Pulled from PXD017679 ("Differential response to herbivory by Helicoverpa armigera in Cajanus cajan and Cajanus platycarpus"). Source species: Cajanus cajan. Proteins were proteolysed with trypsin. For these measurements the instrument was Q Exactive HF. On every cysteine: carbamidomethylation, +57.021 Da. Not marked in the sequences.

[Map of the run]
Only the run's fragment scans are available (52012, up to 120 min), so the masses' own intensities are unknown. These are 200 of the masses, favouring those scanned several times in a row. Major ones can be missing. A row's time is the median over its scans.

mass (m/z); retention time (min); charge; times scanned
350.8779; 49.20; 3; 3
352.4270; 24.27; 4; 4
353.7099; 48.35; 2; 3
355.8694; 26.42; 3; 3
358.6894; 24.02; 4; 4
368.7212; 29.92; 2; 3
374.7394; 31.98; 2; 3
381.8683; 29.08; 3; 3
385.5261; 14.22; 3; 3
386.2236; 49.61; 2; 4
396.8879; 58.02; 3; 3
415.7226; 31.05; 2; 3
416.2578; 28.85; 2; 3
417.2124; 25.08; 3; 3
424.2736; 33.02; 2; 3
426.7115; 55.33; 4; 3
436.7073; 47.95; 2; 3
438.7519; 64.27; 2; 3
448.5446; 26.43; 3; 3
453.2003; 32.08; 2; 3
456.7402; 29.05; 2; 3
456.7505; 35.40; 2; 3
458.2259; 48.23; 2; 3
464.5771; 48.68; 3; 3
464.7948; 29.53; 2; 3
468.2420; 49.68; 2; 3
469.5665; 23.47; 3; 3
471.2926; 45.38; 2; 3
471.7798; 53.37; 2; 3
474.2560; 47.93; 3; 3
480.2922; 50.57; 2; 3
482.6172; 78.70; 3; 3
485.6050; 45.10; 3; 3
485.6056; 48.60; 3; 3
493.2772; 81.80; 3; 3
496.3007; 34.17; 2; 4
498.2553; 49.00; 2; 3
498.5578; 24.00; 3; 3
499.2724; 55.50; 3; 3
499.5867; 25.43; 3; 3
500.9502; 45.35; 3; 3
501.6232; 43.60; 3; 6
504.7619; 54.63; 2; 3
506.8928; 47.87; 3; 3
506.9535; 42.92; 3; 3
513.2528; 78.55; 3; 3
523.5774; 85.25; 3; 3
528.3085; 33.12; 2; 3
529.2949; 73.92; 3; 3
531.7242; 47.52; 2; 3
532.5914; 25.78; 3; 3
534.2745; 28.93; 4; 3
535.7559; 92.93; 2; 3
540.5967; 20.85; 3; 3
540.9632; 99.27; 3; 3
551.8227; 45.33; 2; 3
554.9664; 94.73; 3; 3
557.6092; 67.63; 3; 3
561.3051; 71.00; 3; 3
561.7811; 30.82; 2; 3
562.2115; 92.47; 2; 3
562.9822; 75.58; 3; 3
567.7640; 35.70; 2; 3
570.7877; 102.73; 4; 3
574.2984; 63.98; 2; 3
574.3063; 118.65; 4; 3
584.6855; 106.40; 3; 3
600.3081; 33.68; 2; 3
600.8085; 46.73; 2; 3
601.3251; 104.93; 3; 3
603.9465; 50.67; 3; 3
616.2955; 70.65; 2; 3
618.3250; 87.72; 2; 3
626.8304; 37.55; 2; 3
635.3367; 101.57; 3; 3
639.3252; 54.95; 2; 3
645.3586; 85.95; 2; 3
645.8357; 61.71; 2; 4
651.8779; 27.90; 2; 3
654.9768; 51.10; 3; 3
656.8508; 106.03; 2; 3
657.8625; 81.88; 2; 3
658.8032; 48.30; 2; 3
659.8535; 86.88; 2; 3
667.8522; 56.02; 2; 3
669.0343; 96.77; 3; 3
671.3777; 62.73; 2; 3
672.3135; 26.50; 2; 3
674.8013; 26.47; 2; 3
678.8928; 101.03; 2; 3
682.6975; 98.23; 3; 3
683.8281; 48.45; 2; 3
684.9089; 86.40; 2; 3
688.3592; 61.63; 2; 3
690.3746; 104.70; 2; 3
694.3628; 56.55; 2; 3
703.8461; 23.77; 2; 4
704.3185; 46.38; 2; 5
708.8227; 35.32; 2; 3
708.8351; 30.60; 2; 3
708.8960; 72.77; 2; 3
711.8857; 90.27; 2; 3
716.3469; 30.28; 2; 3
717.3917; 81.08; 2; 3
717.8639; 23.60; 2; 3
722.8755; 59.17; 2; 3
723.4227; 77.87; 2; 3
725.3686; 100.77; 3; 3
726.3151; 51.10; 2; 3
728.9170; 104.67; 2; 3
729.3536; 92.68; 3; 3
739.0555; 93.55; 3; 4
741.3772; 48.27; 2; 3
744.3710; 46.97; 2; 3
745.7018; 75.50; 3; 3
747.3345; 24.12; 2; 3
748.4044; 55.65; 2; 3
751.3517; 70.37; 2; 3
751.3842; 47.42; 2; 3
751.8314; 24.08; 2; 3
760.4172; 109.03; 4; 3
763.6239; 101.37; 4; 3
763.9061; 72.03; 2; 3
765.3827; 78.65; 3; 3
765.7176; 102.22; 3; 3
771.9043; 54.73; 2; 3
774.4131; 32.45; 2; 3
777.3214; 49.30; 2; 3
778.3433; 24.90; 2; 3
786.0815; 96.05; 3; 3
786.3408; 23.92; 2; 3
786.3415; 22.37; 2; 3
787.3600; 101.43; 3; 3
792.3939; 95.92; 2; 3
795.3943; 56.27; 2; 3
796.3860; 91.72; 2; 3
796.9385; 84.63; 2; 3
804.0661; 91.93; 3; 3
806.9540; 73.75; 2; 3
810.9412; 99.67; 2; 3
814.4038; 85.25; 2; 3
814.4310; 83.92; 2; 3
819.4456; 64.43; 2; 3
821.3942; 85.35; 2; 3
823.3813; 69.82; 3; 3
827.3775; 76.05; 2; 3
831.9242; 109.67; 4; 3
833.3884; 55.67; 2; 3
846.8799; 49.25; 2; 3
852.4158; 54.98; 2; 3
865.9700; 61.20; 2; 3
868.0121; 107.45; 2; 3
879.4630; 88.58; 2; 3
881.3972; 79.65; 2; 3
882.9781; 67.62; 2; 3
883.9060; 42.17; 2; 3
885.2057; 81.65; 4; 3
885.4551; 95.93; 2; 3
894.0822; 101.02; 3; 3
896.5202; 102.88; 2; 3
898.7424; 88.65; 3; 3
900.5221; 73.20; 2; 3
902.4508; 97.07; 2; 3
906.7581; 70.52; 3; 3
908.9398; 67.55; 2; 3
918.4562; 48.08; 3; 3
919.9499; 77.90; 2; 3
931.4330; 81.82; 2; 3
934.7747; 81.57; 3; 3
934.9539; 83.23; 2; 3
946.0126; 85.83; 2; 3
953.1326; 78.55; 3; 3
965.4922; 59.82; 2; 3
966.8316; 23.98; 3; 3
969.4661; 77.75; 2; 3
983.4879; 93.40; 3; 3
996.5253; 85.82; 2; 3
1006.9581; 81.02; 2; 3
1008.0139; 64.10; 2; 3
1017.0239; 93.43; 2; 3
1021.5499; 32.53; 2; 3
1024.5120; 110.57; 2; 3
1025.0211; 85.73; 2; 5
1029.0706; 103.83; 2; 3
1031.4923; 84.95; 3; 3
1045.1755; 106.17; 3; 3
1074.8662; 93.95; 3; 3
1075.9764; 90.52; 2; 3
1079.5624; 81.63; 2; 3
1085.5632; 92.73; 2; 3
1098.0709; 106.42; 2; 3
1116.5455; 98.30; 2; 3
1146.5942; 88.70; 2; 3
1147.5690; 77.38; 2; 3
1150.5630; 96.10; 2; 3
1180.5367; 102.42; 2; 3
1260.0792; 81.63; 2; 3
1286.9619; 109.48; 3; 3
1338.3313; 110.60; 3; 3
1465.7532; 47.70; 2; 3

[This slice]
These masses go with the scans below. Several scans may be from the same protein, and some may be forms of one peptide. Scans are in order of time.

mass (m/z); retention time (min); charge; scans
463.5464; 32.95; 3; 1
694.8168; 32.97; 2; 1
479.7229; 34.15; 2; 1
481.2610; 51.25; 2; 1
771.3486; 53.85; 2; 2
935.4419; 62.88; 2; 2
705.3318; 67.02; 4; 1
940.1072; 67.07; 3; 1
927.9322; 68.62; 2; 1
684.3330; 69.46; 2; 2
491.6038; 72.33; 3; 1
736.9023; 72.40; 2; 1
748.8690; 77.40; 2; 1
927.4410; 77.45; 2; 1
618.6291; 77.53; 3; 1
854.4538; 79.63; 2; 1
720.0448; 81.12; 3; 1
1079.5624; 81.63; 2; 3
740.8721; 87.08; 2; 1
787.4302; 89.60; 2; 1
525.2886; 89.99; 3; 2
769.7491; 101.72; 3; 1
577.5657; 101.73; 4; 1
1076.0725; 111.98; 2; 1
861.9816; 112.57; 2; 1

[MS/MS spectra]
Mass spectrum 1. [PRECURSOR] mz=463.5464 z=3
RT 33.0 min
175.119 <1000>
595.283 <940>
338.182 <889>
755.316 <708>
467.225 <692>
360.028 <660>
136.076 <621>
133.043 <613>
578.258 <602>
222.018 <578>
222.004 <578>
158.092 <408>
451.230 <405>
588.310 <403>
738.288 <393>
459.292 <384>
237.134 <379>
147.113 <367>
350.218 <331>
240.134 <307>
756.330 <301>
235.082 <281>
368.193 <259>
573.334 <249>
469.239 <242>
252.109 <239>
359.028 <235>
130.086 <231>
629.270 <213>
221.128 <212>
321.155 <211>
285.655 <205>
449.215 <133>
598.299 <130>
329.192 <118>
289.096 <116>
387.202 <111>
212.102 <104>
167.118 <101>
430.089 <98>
ID: EKGATFCQEYR
Certainty: high, 99%
Source protein: NADP-dependent glyceraldehyde-3-phosphate dehydrogenase (KK1_038102, A0A151RDE3)
Explained peaks: 133.043 Imm-C(cam) | 136.076 Imm-Y | 158.092 y1-NH3 | 175.119 y1 | 240.134 b2-H2O | 289.096 internal CQ | 321.155 y2-NH3 | 338.182 y2 | 368.193 b4-H2O | 449.215 y3-H2O | 467.225 y3 | 469.239 b5-H2O | 578.258 y4-NH3 | 595.283 y4 | 738.288 y5-NH3 | 755.316 y5

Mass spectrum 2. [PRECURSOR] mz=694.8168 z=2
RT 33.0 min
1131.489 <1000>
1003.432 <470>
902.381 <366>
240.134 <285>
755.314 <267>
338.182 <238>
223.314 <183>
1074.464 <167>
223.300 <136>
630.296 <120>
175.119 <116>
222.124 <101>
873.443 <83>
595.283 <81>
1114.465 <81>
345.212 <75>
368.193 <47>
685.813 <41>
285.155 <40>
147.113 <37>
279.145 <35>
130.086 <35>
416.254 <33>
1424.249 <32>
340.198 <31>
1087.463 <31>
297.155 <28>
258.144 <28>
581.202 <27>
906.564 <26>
Same neutral mass as scan 1, at another charge and at about the same time. Recurring here: scan 1's y1, y2, y4 and y5.
ID: EKGATFCQEYR
Certainty: high, 99%
Source protein: NADP-dependent glyceraldehyde-3-phosphate dehydrogenase (KK1_038102, A0A151RDE3)
Explained peaks: 175.119 y1 | 240.134 b2-H2O | 258.144 b2 | 297.155 b3-H2O | 338.182 y2 | 368.193 b4-H2O | 581.202 internal CQEY | 595.283 y4 | 630.296 y10^2+ | 685.813 precursor-H2O^2+ | 755.314 y5 | 902.381 y6 | 1003.432 y7 | 1074.464 y8 | 1114.465 y9-NH3 | 1131.489 y9

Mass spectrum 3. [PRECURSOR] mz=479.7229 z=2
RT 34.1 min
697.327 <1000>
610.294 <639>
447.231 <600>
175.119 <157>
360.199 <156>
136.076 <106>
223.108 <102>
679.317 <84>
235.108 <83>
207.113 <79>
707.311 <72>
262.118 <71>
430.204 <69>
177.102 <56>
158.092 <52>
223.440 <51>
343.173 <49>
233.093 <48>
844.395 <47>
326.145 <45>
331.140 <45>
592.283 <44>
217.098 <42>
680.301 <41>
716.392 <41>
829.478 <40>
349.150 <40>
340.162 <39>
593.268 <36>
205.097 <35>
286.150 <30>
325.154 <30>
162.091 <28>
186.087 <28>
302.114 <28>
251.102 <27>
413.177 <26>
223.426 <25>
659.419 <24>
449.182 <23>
ID: GGFSYSGQR
Certainty: high, 99%
Source protein: NADP-dependent glyceraldehyde-3-phosphate dehydrogenase (KK1_038102, A0A151RDE3)
Explained peaks: 136.076 Imm-Y | 158.092 y1-NH3 | 175.119 y1 | 177.102 internal GF-CO | 186.087 internal GQ | 205.097 internal GF | 207.113 internal FS-CO | 217.098 internal FS-H2O | 223.108 internal SY-CO | 233.093 internal SY-H2O | 235.108 internal FS | 251.102 internal SY | 262.118 b3 | 286.150 y2-NH3 | 331.140 b4-H2O | 340.162 y6-H2O^2+ | 343.173 y3-NH3 | 349.150 b4 | 360.199 y3 | 430.204 y4-NH3 | 447.231 y4 | 592.283 y5-H2O | 593.268 y5-NH3 | 610.294 y5 | 679.317 y6-H2O | 680.301 y6-NH3 | 697.327 y6 | 844.395 y7

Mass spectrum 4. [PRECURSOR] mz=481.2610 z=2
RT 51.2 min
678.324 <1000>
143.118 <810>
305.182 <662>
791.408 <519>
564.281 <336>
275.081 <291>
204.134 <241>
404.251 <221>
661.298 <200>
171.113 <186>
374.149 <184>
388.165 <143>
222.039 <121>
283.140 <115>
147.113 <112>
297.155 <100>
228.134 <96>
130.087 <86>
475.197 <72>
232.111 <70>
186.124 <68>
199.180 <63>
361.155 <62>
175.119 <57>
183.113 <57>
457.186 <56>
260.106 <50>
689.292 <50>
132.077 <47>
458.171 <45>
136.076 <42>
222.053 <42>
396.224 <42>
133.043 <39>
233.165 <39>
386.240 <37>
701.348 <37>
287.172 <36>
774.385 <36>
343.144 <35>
ID: GLINCVTGK
Certainty: high, 99%
Source protein: NADP-dependent glyceraldehyde-3-phosphate dehydrogenase (KK1_038102, A0A151RDE3)
Explained peaks: 130.087 y1-NH3 | 133.043 Imm-C(cam) | 143.118 a2 | 147.113 y1 | 171.113 b2 | 186.124 y2-H2O | 204.134 y2 | 228.134 internal IN | 232.111 internal CV-CO | 260.106 internal CV | 275.081 internal NC | 287.172 y3-H2O | 305.182 y3 | 343.144 internal CVT-H2O | 361.155 internal CVT | 374.149 internal NCV | 386.240 y4-H2O | 388.165 internal INC | 404.251 y4 | 475.197 internal NCVT | 564.281 y5 | 661.298 y6-NH3 | 678.324 y6 | 774.385 y7-NH3 | 791.408 y7

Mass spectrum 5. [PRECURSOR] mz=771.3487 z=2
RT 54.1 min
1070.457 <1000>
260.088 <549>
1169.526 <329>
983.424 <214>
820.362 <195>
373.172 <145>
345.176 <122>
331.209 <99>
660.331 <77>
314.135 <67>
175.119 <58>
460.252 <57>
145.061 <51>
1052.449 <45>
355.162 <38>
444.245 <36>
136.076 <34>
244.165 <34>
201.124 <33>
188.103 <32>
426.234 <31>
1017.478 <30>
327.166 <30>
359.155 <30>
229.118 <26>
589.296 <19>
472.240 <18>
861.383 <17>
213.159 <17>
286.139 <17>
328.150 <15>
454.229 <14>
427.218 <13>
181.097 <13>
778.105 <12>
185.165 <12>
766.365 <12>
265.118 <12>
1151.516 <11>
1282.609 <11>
ID: SGDLVSYCAEEGVR
Certainty: high, 99%
Source protein: NADP-dependent glyceraldehyde-3-phosphate dehydrogenase (KK1_038102, A0A151RDE3)
Explained peaks: 136.076 Imm-Y | 145.061 b2 | 175.119 y1 | 185.165 internal LV-CO | 201.124 internal DL-CO | 213.159 internal LV | 229.118 internal DL | 260.088 b3 | 286.139 internal GDL | 331.209 y3 | 345.176 a4 | 355.162 b4-H2O | 373.172 b4 | 444.245 a5 | 454.229 b5-H2O | 460.252 y4 | 472.240 b5 | 589.296 y5 | 660.331 y6 | 820.362 y7 | 983.424 y8 | 1052.449 y9-H2O | 1070.457 y9 | 1151.516 y10-H2O | 1169.526 y10 | 1282.609 y11

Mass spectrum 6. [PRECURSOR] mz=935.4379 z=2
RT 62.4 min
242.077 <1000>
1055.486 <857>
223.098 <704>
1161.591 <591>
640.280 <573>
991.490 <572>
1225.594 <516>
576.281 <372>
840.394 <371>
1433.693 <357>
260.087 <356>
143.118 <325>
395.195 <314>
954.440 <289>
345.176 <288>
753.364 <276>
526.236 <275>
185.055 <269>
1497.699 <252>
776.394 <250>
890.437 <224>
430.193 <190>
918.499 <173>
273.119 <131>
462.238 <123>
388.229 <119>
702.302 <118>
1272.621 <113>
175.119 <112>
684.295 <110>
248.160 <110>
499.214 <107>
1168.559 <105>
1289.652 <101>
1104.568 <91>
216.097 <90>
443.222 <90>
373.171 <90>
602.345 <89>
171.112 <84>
ID: DSGIGSQGITNSINMM[Oxidation]TK
Certainty: fairly high, 95%
Source protein: NADP-dependent glyceraldehyde-3-phosphate dehydrogenase (KK1_038102, A0A151RDE3)
Explained peaks: 143.118 internal GI-CO | 171.112 internal GI | 185.055 b2-H2O | 216.097 internal SQ | 242.077 b3-H2O | 248.160 y2 | 260.087 b3 | 273.119 internal GSQ | 345.176 a4 | 373.171 b4 | 395.195 y3 | 430.193 b5 | 462.238 y4-CH4SO | 499.214 b6-H2O | 526.236 y4 | 576.281 y10-NH3^2+ | 640.280 y5 | 684.295 b8-H2O | 702.302 b8 | 753.364 y6 | 776.394 y7-CH4SO | 840.394 y7 | 890.437 y8-CH4SO | 954.440 y8 | 991.490 y9-CH4SO | 1055.486 y9 | 1104.568 y10-CH4SO | 1161.591 y11-CH4SO | 1168.559 y10 | 1225.594 y11 | 1289.652 y12-CH4SO | 1497.699 y14

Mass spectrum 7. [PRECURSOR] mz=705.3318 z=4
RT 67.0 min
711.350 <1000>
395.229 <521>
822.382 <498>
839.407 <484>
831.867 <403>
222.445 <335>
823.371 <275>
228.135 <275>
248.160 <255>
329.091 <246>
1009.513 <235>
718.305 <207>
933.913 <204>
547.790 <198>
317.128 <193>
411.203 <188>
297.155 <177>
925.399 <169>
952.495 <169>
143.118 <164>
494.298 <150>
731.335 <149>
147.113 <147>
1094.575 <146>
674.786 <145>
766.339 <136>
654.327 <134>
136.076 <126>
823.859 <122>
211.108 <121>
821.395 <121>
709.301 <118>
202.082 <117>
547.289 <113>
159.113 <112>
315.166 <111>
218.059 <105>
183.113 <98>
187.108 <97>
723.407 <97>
ID: INSVEEGIHHCNASNFGLQGCVFTK
Certainty: high, 99%
Source protein: NADP-dependent glyceraldehyde-3-phosphate dehydrogenase (KK1_038102, A0A151RDE3)
Explained peaks: 147.113 y1 | 159.113 internal SV-CO | 187.108 internal SV | 202.082 internal NS | 211.108 b2-NH3 | 218.059 internal GC | 228.135 b2 | 248.160 y2 | 297.155 b3-H2O | 315.166 b3 | 317.128 internal GCV | 395.229 y3 | 411.203 y7-H2O^2+ | 494.298 y4 | 654.327 y5 | 711.350 y6 | 731.335 b13^2+ | 766.339 b14-NH3^2+ | 821.395 y7-H2O | 822.382 y7-NH3 | 831.867 b15^2+ | 839.407 y7 | 925.399 b17-NH3^2+ | 933.913 b17^2+ | 952.495 y8 | 1009.513 y9

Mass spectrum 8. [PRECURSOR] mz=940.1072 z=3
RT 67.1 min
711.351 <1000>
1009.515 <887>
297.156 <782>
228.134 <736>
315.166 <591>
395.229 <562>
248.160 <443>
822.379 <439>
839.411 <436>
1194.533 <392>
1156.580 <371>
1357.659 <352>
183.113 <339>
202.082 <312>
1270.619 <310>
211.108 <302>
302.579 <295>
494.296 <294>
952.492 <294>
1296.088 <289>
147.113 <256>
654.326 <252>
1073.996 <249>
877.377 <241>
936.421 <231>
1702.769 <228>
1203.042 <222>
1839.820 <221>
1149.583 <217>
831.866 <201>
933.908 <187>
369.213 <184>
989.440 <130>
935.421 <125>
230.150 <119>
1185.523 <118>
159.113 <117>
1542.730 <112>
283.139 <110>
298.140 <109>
Same neutral mass as scan 7, in a different charge state and at about the same time. Recurring here: scan 7's y2, y3, y4, y5, y6, y7, y8 and y9.
ID: INSVEEGIHHCNASNFGLQGCVFTK
Certainty: high, 99%
Source protein: NADP-dependent glyceraldehyde-3-phosphate dehydrogenase (KK1_038102, A0A151RDE3)
Explained peaks: 147.113 y1 | 202.082 internal NS | 211.108 b2-NH3 | 228.134 b2 | 230.150 y2-H2O | 248.160 y2 | 297.156 b3-H2O | 298.140 b3-NH3 | 315.166 b3 | 395.229 y3 | 494.296 y4 | 654.326 y5 | 711.351 y6 | 822.379 y7-NH3 | 831.866 b15^2+ | 839.411 y7 | 933.908 b17^2+ | 952.492 y8 | 1009.515 y9 | 1073.996 y19^2+ | 1156.580 y10 | 1194.533 y21-NH3^2+ | 1203.042 y21^2+ | 1270.619 y11 | 1296.088 y23^2+ | 1357.659 y12 | 1542.730 y14 | 1702.769 y15 | 1839.820 y16

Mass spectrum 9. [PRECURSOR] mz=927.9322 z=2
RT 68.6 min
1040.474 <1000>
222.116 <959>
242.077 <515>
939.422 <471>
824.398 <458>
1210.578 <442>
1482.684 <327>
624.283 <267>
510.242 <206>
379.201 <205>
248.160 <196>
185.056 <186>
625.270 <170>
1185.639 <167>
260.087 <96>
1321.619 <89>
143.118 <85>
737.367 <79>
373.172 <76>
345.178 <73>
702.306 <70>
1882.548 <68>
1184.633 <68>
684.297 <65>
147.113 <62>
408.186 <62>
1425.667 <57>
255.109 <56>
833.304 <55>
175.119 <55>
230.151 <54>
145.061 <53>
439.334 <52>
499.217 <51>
ID: DSGIGSQGITNSIDMMTK
Certainty: high, 99%
Source protein: NADP-dependent glyceraldehyde-3-phosphate dehydrogenase (KK1_038102, A0A151RDE3) (or a close relative)
Explained peaks: 145.061 internal SG | 147.113 y1 | 185.056 b2-H2O | 230.151 y2-H2O | 242.077 b3-H2O | 248.160 y2 | 260.087 b3 | 345.178 a4 | 373.172 b4 | 379.201 y3 | 499.217 b6-H2O | 510.242 y4 | 625.270 y5 | 684.297 b8-H2O | 702.306 b8 | 939.422 y8 | 1040.474 y9 | 1210.578 y11 | 1321.619 y12-NH3 | 1425.667 y13 | 1482.684 y14

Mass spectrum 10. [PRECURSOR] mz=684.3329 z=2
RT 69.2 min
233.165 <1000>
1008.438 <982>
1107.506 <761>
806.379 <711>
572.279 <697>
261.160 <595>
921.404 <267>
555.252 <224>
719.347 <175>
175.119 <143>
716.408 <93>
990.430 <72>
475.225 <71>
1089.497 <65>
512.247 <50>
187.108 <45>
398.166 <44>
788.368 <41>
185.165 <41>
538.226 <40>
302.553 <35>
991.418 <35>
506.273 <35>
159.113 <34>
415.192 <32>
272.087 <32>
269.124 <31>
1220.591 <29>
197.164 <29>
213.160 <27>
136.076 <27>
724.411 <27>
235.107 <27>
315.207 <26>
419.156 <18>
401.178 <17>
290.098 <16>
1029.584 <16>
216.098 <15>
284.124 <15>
ID: FLVSDSFPGNER
Certainty: high, 99%
Source protein: NADP-dependent glyceraldehyde-3-phosphate dehydrogenase (KK1_038102, A0A151RDE3)
Explained peaks: 159.113 internal VS-CO | 175.119 y1 | 185.165 internal LV-CO | 187.108 internal VS | 213.160 internal LV | 233.165 a2 | 235.107 internal SF | 261.160 b2 | 269.124 internal PGN | 272.087 internal SDS-H2O | 290.098 internal SDS | 398.166 internal PGNE | 401.178 y3-NH3 | 475.225 y4 | 555.252 y5-NH3 | 572.279 y5 | 719.347 y6 | 788.368 y7-H2O | 806.379 y7 | 921.404 y8 | 990.430 y9-H2O | 991.418 y9-NH3 | 1008.438 y9 | 1089.497 y10-H2O | 1107.506 y10 | 1220.591 y11

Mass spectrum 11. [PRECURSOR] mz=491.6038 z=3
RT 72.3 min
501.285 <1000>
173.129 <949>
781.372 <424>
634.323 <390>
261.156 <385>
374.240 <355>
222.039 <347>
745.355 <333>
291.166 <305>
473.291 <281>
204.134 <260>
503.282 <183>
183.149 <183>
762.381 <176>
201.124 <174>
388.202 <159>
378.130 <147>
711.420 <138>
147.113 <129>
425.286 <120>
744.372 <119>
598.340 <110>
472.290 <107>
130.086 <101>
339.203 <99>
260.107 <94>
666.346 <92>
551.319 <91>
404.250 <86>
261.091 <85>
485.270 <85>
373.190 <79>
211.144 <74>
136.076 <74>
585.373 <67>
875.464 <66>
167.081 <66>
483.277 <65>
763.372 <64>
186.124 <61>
ID: KAGMIPLQMELGGK
Certainty: high, 99%
Source protein: NADP-dependent glyceraldehyde-3-phosphate dehydrogenase (KK1_038102, A0A151RDE3)
Explained peaks: 130.086 y1-NH3 | 147.113 y1 | 183.149 internal IP-CO | 186.124 y2-H2O | 204.134 y2 | 211.144 internal IP | 260.107 internal QM | 261.091 internal ME | 261.156 y3 | 339.203 internal PLQ | 373.190 internal LQM | 374.240 y4 | 388.202 b4 | 473.291 a5 | 483.277 b5-H2O | 485.270 y5-H2O | 501.285 b5 | 503.282 y5 | 598.340 b6 | 634.323 y6 | 711.420 b7 | 744.372 y7-H2O | 745.355 y7-NH3 | 762.381 y7 | 875.464 y8
Likely also present: SLDDFLSGK (2+), giving 201.124 b2 | 291.166 y3 | 404.250 y4 | 551.319 y5 | 666.346 y6 | 781.372 y7

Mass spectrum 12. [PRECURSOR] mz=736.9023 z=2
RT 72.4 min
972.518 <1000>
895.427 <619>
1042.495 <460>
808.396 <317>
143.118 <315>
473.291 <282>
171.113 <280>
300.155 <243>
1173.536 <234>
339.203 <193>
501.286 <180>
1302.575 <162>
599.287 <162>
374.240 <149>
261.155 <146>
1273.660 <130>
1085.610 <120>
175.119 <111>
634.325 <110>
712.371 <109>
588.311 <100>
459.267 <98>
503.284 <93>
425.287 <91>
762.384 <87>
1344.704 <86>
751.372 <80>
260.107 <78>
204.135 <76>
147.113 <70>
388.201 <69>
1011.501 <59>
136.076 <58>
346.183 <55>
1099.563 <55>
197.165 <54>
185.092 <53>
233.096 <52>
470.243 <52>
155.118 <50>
Same neutral mass as scan 11, in a different charge state and at about the same time. Recurring here: that scan's b5, y1, y2, y3, y4, y5, y6 and y7.
ID: KAGMIPLQMELGGK
Certainty: high, 99%
Source protein: NADP-dependent glyceraldehyde-3-phosphate dehydrogenase (KK1_038102, A0A151RDE3)
Explained peaks: 147.113 y1 | 204.135 y2 | 260.107 internal AGM | 261.155 y3 | 339.203 internal PLQ | 374.240 y4 | 388.201 b4 | 470.243 internal PLQM | 473.291 a5 | 501.286 b5 | 503.284 y5 | 599.287 internal PLQME | 634.325 y6 | 712.371 internal PLQMEL | 762.384 y7 | 972.518 y9 | 1085.610 y10 | 1099.563 b10 | 1273.660 y12 | 1344.704 y13
Likely also present: AVEMFSGYELNGR (2+), giving 171.113 b2 | 175.119 y1 | 300.155 b3 | 346.183 y3 | 459.267 y4 | 588.311 y5 | 751.372 y6 | 808.396 y7 | 895.427 y8 | 1042.495 y9 | 1173.536 y10 | 1302.575 y11

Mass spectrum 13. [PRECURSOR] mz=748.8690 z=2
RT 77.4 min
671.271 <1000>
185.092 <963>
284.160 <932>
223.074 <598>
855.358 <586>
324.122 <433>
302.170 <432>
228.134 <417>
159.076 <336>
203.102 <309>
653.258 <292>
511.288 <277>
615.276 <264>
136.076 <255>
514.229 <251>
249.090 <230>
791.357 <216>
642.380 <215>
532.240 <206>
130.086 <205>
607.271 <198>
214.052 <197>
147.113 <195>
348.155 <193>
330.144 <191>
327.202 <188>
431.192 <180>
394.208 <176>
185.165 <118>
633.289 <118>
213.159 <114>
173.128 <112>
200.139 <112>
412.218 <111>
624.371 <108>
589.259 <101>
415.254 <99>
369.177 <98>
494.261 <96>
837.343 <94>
ID: TTVINLPSPSYTM[Oxidation]G
Certainty: high, 99%
Source protein: NADP-dependent glyceraldehyde-3-phosphate dehydrogenase (KK1_038102, A0A151RDE3)
Explained peaks: 136.076 Imm-Y | 159.076 y2-CH4SO | 185.092 b2-H2O | 185.165 internal VI-CO | 200.139 internal IN-CO | 203.102 b2 | 213.159 internal VI | 223.074 y2 | 228.134 internal IN | 249.090 internal TM[Oxidation] | 284.160 b3-H2O | 302.170 b3 | 324.122 y3 | 327.202 internal VIN | 330.144 internal PSY-H2O | 348.155 internal PSY | 369.177 internal PSPS | 412.218 internal NLPS | 415.254 b4 | 511.288 b5-H2O | 532.240 internal PSPSY | 607.271 y6-CH4SO | 624.371 b6-H2O | 633.289 internal PSPSYT | 642.380 b6 | 653.258 y6-H2O | 671.271 y6 | 791.357 y8-CH4SO | 837.343 y8-H2O | 855.358 y8

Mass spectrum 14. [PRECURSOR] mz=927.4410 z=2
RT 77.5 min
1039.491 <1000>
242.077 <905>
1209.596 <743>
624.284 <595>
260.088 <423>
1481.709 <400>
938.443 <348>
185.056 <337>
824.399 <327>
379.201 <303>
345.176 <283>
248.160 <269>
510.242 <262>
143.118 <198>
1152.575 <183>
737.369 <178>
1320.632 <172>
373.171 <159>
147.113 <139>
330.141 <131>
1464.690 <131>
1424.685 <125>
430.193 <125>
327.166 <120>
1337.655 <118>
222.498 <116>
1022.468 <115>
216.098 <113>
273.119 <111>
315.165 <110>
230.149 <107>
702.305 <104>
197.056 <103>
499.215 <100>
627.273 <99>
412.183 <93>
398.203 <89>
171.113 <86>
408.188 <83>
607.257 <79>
Compared with scan 6, this peptide measures about 15.99 Da lighter. Shared peaks include scan 6's b3, b4, b5, b8 and y2. Shifted by that mass: that scan's y3 to 379.201, y4 to 510.242, y5 to 624.284, y6 to 737.369, y7 to 824.399.
ID: DSGIGSQGITNSINMMTK
Certainty: high, 99%
Source protein: NADP-dependent glyceraldehyde-3-phosphate dehydrogenase (KK1_038102, A0A151RDE3)
Explained peaks: 143.118 internal GI-CO | 147.113 y1 | 171.113 internal GI | 185.056 b2-H2O | 216.098 internal SQ | 230.149 y2-H2O | 242.077 b3-H2O | 248.160 y2 | 260.088 b3 | 273.119 internal GSQ | 315.165 internal NSI | 330.141 internal GSQG | 345.176 a4 | 373.171 b4 | 379.201 y3 | 412.183 b5-H2O | 430.193 b5 | 499.215 b6-H2O | 510.242 y4 | 607.257 y5-NH3 | 624.284 y5 | 627.273 b7-H2O | 702.305 b8 | 737.369 y6 | 824.399 y7 | 938.443 y8 | 1022.468 y9-NH3 | 1039.491 y9 | 1152.575 y10 | 1209.596 y11 | 1320.632 y12-NH3 | 1337.655 y12 | 1424.685 y13 | 1464.690 y14-NH3 | 1481.709 y14

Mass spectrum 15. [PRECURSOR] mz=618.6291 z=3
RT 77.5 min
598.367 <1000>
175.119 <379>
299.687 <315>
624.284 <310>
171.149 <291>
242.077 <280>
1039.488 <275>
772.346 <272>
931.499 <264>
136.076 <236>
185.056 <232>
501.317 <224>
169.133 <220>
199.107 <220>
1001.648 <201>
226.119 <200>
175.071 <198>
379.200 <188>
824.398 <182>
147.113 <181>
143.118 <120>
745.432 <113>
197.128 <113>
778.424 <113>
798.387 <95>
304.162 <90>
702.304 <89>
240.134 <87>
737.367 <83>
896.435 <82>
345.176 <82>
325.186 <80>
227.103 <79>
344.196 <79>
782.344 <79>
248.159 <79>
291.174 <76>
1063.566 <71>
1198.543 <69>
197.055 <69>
Same neutral mass as scan 14, in a different charge state and at about the same time. The peaks in common include scan 14's b8, y1, y2, y3, y5, y6, y7 and y9.
ID: DSGIGSQGITNSINMMTK
Certainty: fairly high, 90%
Source protein: NADP-dependent glyceraldehyde-3-phosphate dehydrogenase (KK1_038102, A0A151RDE3)
Explained peaks: 147.113 y1 | 175.071 a2 | 185.056 b2-H2O | 242.077 b3-H2O | 248.159 y2 | 379.200 y3 | 624.284 y5 | 702.304 b8 | 737.367 y6 | 824.398 y7 | 1039.488 y9

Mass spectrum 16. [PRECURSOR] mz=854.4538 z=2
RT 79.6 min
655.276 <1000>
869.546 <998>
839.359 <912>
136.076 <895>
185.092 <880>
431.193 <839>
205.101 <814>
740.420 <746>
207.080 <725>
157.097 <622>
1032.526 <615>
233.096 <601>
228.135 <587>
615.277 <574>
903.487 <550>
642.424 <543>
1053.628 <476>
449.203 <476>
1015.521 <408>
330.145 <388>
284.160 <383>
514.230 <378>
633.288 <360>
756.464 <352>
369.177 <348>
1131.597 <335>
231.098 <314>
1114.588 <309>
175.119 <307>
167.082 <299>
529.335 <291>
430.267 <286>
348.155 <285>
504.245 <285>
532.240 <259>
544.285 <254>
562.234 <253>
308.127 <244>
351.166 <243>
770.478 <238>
ID: VKTTVINLPSPSYTMG
Certainty: high, 99%
Source protein: NADP-dependent glyceraldehyde-3-phosphate dehydrogenase (KK1_038102, A0A151RDE3)
Explained peaks: 136.076 Imm-Y | 207.080 y2 | 308.127 y3 | 330.145 internal PSY-H2O | 348.155 internal PSY | 369.177 internal PSPS | 430.267 b4 | 449.203 internal PSYT | 529.335 b5 | 532.240 internal PSPSY | 633.288 internal PSPSYT | 642.424 b6 | 655.276 y6 | 756.464 b7 | 839.359 y8 | 869.546 b8 | 1053.628 b10

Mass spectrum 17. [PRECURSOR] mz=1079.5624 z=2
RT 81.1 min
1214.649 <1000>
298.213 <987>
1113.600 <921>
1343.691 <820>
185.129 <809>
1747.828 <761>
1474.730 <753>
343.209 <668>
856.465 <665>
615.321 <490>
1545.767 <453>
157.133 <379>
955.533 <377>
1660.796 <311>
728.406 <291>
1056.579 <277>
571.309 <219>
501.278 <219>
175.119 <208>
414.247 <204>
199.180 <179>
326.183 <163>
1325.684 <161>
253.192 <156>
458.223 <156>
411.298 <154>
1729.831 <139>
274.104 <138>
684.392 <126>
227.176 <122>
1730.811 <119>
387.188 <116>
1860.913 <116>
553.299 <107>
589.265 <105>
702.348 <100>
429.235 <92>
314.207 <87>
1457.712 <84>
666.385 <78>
ID: none found

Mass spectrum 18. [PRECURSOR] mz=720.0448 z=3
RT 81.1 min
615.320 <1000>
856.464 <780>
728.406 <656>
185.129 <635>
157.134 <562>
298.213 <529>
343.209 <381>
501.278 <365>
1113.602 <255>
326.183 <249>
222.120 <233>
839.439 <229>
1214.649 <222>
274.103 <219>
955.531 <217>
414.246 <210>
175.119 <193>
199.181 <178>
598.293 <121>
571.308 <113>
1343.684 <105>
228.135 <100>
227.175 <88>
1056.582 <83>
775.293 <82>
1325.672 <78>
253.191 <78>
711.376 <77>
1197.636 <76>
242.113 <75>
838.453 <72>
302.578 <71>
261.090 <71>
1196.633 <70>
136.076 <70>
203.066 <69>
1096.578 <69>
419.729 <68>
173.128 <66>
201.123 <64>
ID: unidentified

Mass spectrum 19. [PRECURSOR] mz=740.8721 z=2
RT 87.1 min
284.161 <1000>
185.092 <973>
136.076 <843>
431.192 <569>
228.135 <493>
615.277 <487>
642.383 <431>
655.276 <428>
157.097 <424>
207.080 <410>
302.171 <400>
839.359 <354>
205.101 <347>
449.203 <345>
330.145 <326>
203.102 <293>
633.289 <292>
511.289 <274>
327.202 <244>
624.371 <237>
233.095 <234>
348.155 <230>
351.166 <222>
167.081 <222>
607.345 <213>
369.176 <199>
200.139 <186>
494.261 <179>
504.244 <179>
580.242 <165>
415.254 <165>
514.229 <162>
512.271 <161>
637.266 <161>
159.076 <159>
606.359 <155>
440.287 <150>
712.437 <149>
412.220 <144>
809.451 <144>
Against scan 13, the neutral mass is about 15.99 Da lighter. Recurring here: scan 13's b2, b3, b4 and b6. Moved by the same mass: scan 13's y2 to 207.080, y6 to 655.276, y8 to 839.359.
ID: TTVINLPSPSYTMG
Certainty: fairly high, 90%
Source protein: NADP-dependent glyceraldehyde-3-phosphate dehydrogenase (KK1_038102, A0A151RDE3)
Explained peaks: 136.076 Imm-Y | 185.092 b2-H2O | 200.139 internal IN-CO | 203.102 b2 | 205.101 internal TM-CO | 207.080 y2 | 228.135 internal IN | 233.095 internal TM | 284.161 b3-H2O | 302.171 b3 | 327.202 internal VIN | 330.145 internal PSY-H2O | 348.155 internal PSY | 369.176 internal PSPS | 412.220 internal NLPS | 415.254 b4 | 440.287 internal VINL | 449.203 internal PSYT | 511.289 b5-H2O | 512.271 b5-NH3 | 580.242 internal PSYTM | 624.371 b6-H2O | 633.289 internal PSPSYT | 637.266 y6-H2O | 642.383 b6 | 655.276 y6 | 839.359 y8

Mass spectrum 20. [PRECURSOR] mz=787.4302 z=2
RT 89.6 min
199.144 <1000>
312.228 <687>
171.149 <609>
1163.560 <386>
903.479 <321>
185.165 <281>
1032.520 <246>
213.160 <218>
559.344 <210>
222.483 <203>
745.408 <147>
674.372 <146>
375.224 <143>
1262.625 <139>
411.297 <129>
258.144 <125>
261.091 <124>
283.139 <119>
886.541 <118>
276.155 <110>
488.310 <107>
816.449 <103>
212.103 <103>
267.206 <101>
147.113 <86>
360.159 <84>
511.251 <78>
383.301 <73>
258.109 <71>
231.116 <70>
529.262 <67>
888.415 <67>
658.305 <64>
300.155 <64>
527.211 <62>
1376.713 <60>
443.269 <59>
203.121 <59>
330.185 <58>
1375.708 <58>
ID: VVLVMESAADALVEK
Certainty: high, 99%
Source protein: NADP-dependent glyceraldehyde-3-phosphate dehydrogenase (KK1_038102, A0A151RDE3)
Explained peaks: 147.113 y1 | 171.149 a2 | 185.165 internal VL-CO | 199.144 b2 | 203.121 internal VM-CO | 213.160 internal VL | 231.116 internal VM | 258.109 internal AAD | 258.144 y2-H2O | 261.091 internal ME | 276.155 y2 | 300.155 internal DAL | 312.228 b3 | 360.159 internal VME | 375.224 y3 | 383.301 a4 | 411.297 b4 | 443.269 internal VLVM | 488.310 y4 | 559.344 y5 | 674.372 y6 | 745.408 y7 | 816.449 y8 | 903.479 y9 | 1032.520 y10 | 1163.560 y11 | 1262.625 y12 | 1375.708 y13 | 1376.713 y13 13C

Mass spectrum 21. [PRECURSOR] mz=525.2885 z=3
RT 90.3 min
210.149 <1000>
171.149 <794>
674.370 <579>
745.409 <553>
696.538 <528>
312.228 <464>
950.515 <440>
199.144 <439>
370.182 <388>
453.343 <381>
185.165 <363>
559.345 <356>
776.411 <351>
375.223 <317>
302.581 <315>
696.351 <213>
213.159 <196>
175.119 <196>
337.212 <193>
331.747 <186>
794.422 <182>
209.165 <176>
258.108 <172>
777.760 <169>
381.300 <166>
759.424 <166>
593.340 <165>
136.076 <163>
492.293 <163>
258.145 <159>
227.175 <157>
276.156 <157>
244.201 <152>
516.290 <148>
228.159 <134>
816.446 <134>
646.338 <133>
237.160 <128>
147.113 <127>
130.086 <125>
Same neutral mass as scan 20, in a different charge state. The peaks in common include that scan's b3, y1, y2, y3, y5, y6, y7 and y8.
ID: VVLVMESAADALVEK
Certainty: high, 99%
Source protein: NADP-dependent glyceraldehyde-3-phosphate dehydrogenase (KK1_038102, A0A151RDE3)
Explained peaks: 130.086 y1-NH3 | 147.113 y1 | 171.149 a2 | 199.144 b2 | 258.108 internal AAD | 258.145 y2-H2O | 276.156 y2 | 312.228 b3 | 375.223 y3 | 559.345 y5 | 674.370 y6 | 745.409 y7 | 816.446 y8

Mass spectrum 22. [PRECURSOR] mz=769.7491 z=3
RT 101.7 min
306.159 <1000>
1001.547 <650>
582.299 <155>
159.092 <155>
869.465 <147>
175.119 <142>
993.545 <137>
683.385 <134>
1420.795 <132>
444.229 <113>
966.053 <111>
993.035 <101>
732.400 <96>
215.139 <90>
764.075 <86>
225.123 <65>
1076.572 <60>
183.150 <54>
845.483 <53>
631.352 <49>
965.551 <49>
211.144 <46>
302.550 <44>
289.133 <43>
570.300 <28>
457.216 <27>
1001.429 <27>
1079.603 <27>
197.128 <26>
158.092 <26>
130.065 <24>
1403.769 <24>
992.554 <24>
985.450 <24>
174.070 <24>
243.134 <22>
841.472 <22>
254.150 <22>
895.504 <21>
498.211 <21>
ID: REGNLIWPLLLDNVRPDMR
Certainty: high, 99%
Source protein: NADP-dependent glyceraldehyde-3-phosphate dehydrogenase (KK1_038102, A0A151RDE3)
Explained peaks: 158.092 y1-NH3 | 159.092 Imm-W | 175.119 y1 | 183.150 internal PL-CO | 211.144 internal PL | 289.133 y2-NH3 | 306.159 y2 | 444.229 y7^2+ | 457.216 b4 | 570.300 b5 | 683.385 b6 | 764.075 precursor-NH3^3+ | 841.472 a7 | 869.465 b7 | 895.504 b15^2+ | 985.450 y8-NH3 | 993.035 b17-NH3^2+ | 993.545 b17-NH3^2+ 13C | 1001.547 b17^2+ | 1079.603 b9 | 1403.769 b12-NH3 | 1420.795 b12

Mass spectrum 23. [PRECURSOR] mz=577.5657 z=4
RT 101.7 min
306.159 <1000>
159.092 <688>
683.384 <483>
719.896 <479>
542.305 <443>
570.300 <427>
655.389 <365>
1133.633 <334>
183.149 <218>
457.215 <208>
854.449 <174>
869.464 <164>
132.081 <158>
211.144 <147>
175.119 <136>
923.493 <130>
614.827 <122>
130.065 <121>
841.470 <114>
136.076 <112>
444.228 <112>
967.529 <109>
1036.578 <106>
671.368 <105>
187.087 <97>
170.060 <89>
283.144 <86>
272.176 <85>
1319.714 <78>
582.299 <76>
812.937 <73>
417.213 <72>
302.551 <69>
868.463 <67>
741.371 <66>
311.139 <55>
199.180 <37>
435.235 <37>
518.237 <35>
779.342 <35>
Same neutral mass as scan 22, at another charge and at about the same time. Recurring here: that scan's b4, b5, b6, b7, y1, y2 and y7^2+.
ID: REGNLIWPLLLDNVRPDMR
Certainty: high, 99%
Source protein: NADP-dependent glyceraldehyde-3-phosphate dehydrogenase (KK1_038102, A0A151RDE3)
Explained peaks: 159.092 Imm-W | 175.119 y1 | 183.149 internal PL-CO | 211.144 internal PL | 306.159 y2 | 435.235 b7^2+ | 444.228 y7^2+ | 457.215 b4 | 518.237 y4 | 542.305 a5 | 570.300 b5 | 614.827 y10^2+ | 655.389 a6 | 671.368 y11^2+ | 683.384 b6 | 719.896 y12^2+ | 812.937 y13^2+ | 841.470 a7 | 869.464 b7

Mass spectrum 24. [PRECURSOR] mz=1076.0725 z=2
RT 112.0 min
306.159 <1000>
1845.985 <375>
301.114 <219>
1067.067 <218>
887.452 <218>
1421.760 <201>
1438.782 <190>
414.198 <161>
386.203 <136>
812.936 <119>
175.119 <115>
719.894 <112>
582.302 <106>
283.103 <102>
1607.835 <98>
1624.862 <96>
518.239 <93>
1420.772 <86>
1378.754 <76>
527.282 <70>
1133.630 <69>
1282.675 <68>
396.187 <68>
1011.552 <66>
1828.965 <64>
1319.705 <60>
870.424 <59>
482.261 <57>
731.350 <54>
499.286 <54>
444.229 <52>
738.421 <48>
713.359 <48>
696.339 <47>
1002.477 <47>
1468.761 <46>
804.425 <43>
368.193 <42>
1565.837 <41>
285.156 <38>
Compared with scan 22, the neutral mass is about 156.10 Da lighter. The peaks in common include that scan's y1 and y2. Moved by the same mass: that scan's b4 to 301.114 (b3 here), b5 to 414.198 (b4 here), b6 to 527.282 (b5 here), b7 to 713.359 (b6 here).
ID: EGNLIWPLLLDNVRPDMR
Certainty: high, 99%
Source protein: NADP-dependent glyceraldehyde-3-phosphate dehydrogenase (KK1_038102, A0A151RDE3)
Explained peaks: 175.119 y1 | 283.103 b3-H2O | 285.156 internal GNL | 301.114 b3 | 306.159 y2 | 386.203 a4 | 396.187 b4-H2O | 414.198 b4 | 499.286 a5 | 518.239 y4 | 527.282 b5 | 696.339 b6-NH3 | 713.359 b6 | 719.894 y12^2+ | 804.425 y13-NH3^2+ | 812.936 y13^2+ | 870.424 y7-NH3 | 887.452 y7 | 1002.477 y8 | 1011.552 y17^2+ | 1067.067 precursor-H2O^2+ | 1420.772 y12-H2O | 1421.760 y12-NH3 | 1438.782 y12 | 1607.835 y13-NH3 | 1624.862 y13 | 1828.965 b16-NH3 | 1845.985 b16

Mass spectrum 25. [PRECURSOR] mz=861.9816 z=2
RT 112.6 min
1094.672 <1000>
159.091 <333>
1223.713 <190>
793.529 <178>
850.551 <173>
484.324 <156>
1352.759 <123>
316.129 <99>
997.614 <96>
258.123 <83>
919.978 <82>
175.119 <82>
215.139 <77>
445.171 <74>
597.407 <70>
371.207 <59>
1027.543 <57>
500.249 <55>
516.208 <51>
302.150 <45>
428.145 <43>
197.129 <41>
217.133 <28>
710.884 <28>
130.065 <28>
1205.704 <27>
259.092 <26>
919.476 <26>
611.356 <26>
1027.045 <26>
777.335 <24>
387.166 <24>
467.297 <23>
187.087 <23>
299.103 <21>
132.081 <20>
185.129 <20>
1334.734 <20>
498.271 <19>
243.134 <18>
ID: IAWEEPFGPVLPVIR
Certainty: high, 99%
Source protein: NADP-dependent glyceraldehyde-3-phosphate dehydrogenase (KK1_038102, A0A151RDE3)
Explained peaks: 159.091 Imm-W | 175.119 y1 | 185.129 b2 | 197.129 internal PV | 258.123 internal AW | 259.092 internal EE | 302.150 internal PFG | 316.129 internal WE | 371.207 b3 | 387.166 internal AWE | 445.171 internal WEE | 467.297 y4-NH3 | 484.324 y4 | 498.271 internal PFGPV | 500.249 b4 | 516.208 internal AWEE | 597.407 y5 | 611.356 internal PFGPVL | 793.529 y7 | 850.551 y8 | 997.614 y9 | 1094.672 y10 | 1205.704 y11-H2O | 1223.713 y11 | 1334.734 y12-H2O | 1352.759 y12

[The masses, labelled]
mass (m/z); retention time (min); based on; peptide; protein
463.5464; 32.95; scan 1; EKGATFCQEYR; NADP-dependent glyceraldehyde-3-phosphate dehydrogenase (A0A151RDE3)
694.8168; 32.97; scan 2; EKGATFCQEYR; NADP-dependent glyceraldehyde-3-phosphate dehydrogenase (A0A151RDE3)
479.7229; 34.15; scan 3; GGFSYSGQR; NADP-dependent glyceraldehyde-3-phosphate dehydrogenase (A0A151RDE3)
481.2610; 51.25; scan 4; GLINCVTGK; NADP-dependent glyceraldehyde-3-phosphate dehydrogenase (A0A151RDE3)
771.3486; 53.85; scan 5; SGDLVSYCAEEGVR; NADP-dependent glyceraldehyde-3-phosphate dehydrogenase (A0A151RDE3)
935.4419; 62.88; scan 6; DSGIGSQGITNSINMM[Oxidation]TK; NADP-dependent glyceraldehyde-3-phosphate dehydrogenase (A0A151RDE3)
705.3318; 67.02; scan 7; INSVEEGIHHCNASNFGLQGCVFTK; NADP-dependent glyceraldehyde-3-phosphate dehydrogenase (A0A151RDE3)
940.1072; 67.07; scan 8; INSVEEGIHHCNASNFGLQGCVFTK; NADP-dependent glyceraldehyde-3-phosphate dehydrogenase (A0A151RDE3)
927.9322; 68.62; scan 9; DSGIGSQGITNSIDMMTK; NADP-dependent glyceraldehyde-3-phosphate dehydrogenase (A0A151RDE3) (or a close relative)
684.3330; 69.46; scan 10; FLVSDSFPGNER; NADP-dependent glyceraldehyde-3-phosphate dehydrogenase (A0A151RDE3)
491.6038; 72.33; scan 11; KAGMIPLQMELGGK; NADP-dependent glyceraldehyde-3-phosphate dehydrogenase (A0A151RDE3)
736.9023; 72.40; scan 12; KAGMIPLQMELGGK; NADP-dependent glyceraldehyde-3-phosphate dehydrogenase (A0A151RDE3)
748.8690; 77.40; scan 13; TTVINLPSPSYTM[Oxidation]G; NADP-dependent glyceraldehyde-3-phosphate dehydrogenase (A0A151RDE3)
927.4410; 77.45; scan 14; DSGIGSQGITNSINMMTK; NADP-dependent glyceraldehyde-3-phosphate dehydrogenase (A0A151RDE3)
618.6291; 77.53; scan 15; DSGIGSQGITNSINMMTK; NADP-dependent glyceraldehyde-3-phosphate dehydrogenase (A0A151RDE3)
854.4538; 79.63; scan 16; VKTTVINLPSPSYTMG; NADP-dependent glyceraldehyde-3-phosphate dehydrogenase (A0A151RDE3)
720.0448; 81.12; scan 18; not assigned; -
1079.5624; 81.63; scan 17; not assigned; -
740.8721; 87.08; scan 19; TTVINLPSPSYTMG; NADP-dependent glyceraldehyde-3-phosphate dehydrogenase (A0A151RDE3)
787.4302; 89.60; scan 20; VVLVMESAADALVEK; NADP-dependent glyceraldehyde-3-phosphate dehydrogenase (A0A151RDE3)
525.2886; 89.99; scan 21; VVLVMESAADALVEK; NADP-dependent glyceraldehyde-3-phosphate dehydrogenase (A0A151RDE3)
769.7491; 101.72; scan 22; REGNLIWPLLLDNVRPDMR; NADP-dependent glyceraldehyde-3-phosphate dehydrogenase (A0A151RDE3)
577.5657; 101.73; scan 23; REGNLIWPLLLDNVRPDMR; NADP-dependent glyceraldehyde-3-phosphate dehydrogenase (A0A151RDE3)
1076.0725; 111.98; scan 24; EGNLIWPLLLDNVRPDMR; NADP-dependent glyceraldehyde-3-phosphate dehydrogenase (A0A151RDE3)
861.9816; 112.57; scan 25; IAWEEPFGPVLPVIR; NADP-dependent glyceraldehyde-3-phosphate dehydrogenase (A0A151RDE3)

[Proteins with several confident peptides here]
- Scans 1, 2, 3, 4, 5, 6, 7, 8, 9, 10, 11, 12, 13, 14, 15, 16, 19, 20, 21, 22, 23, 24 and 25: 15 peptides of NADP-dependent glyceraldehyde-3-phosphate dehydrogenase (KK1_038102, A0A151RDE3). These scans cover residues 118-131, 138-149, 217-225, 256-269, 290-298, 304-318, 358-427 and 464-497 of its 497 residues. 1 of the peptides could also come from a close relative.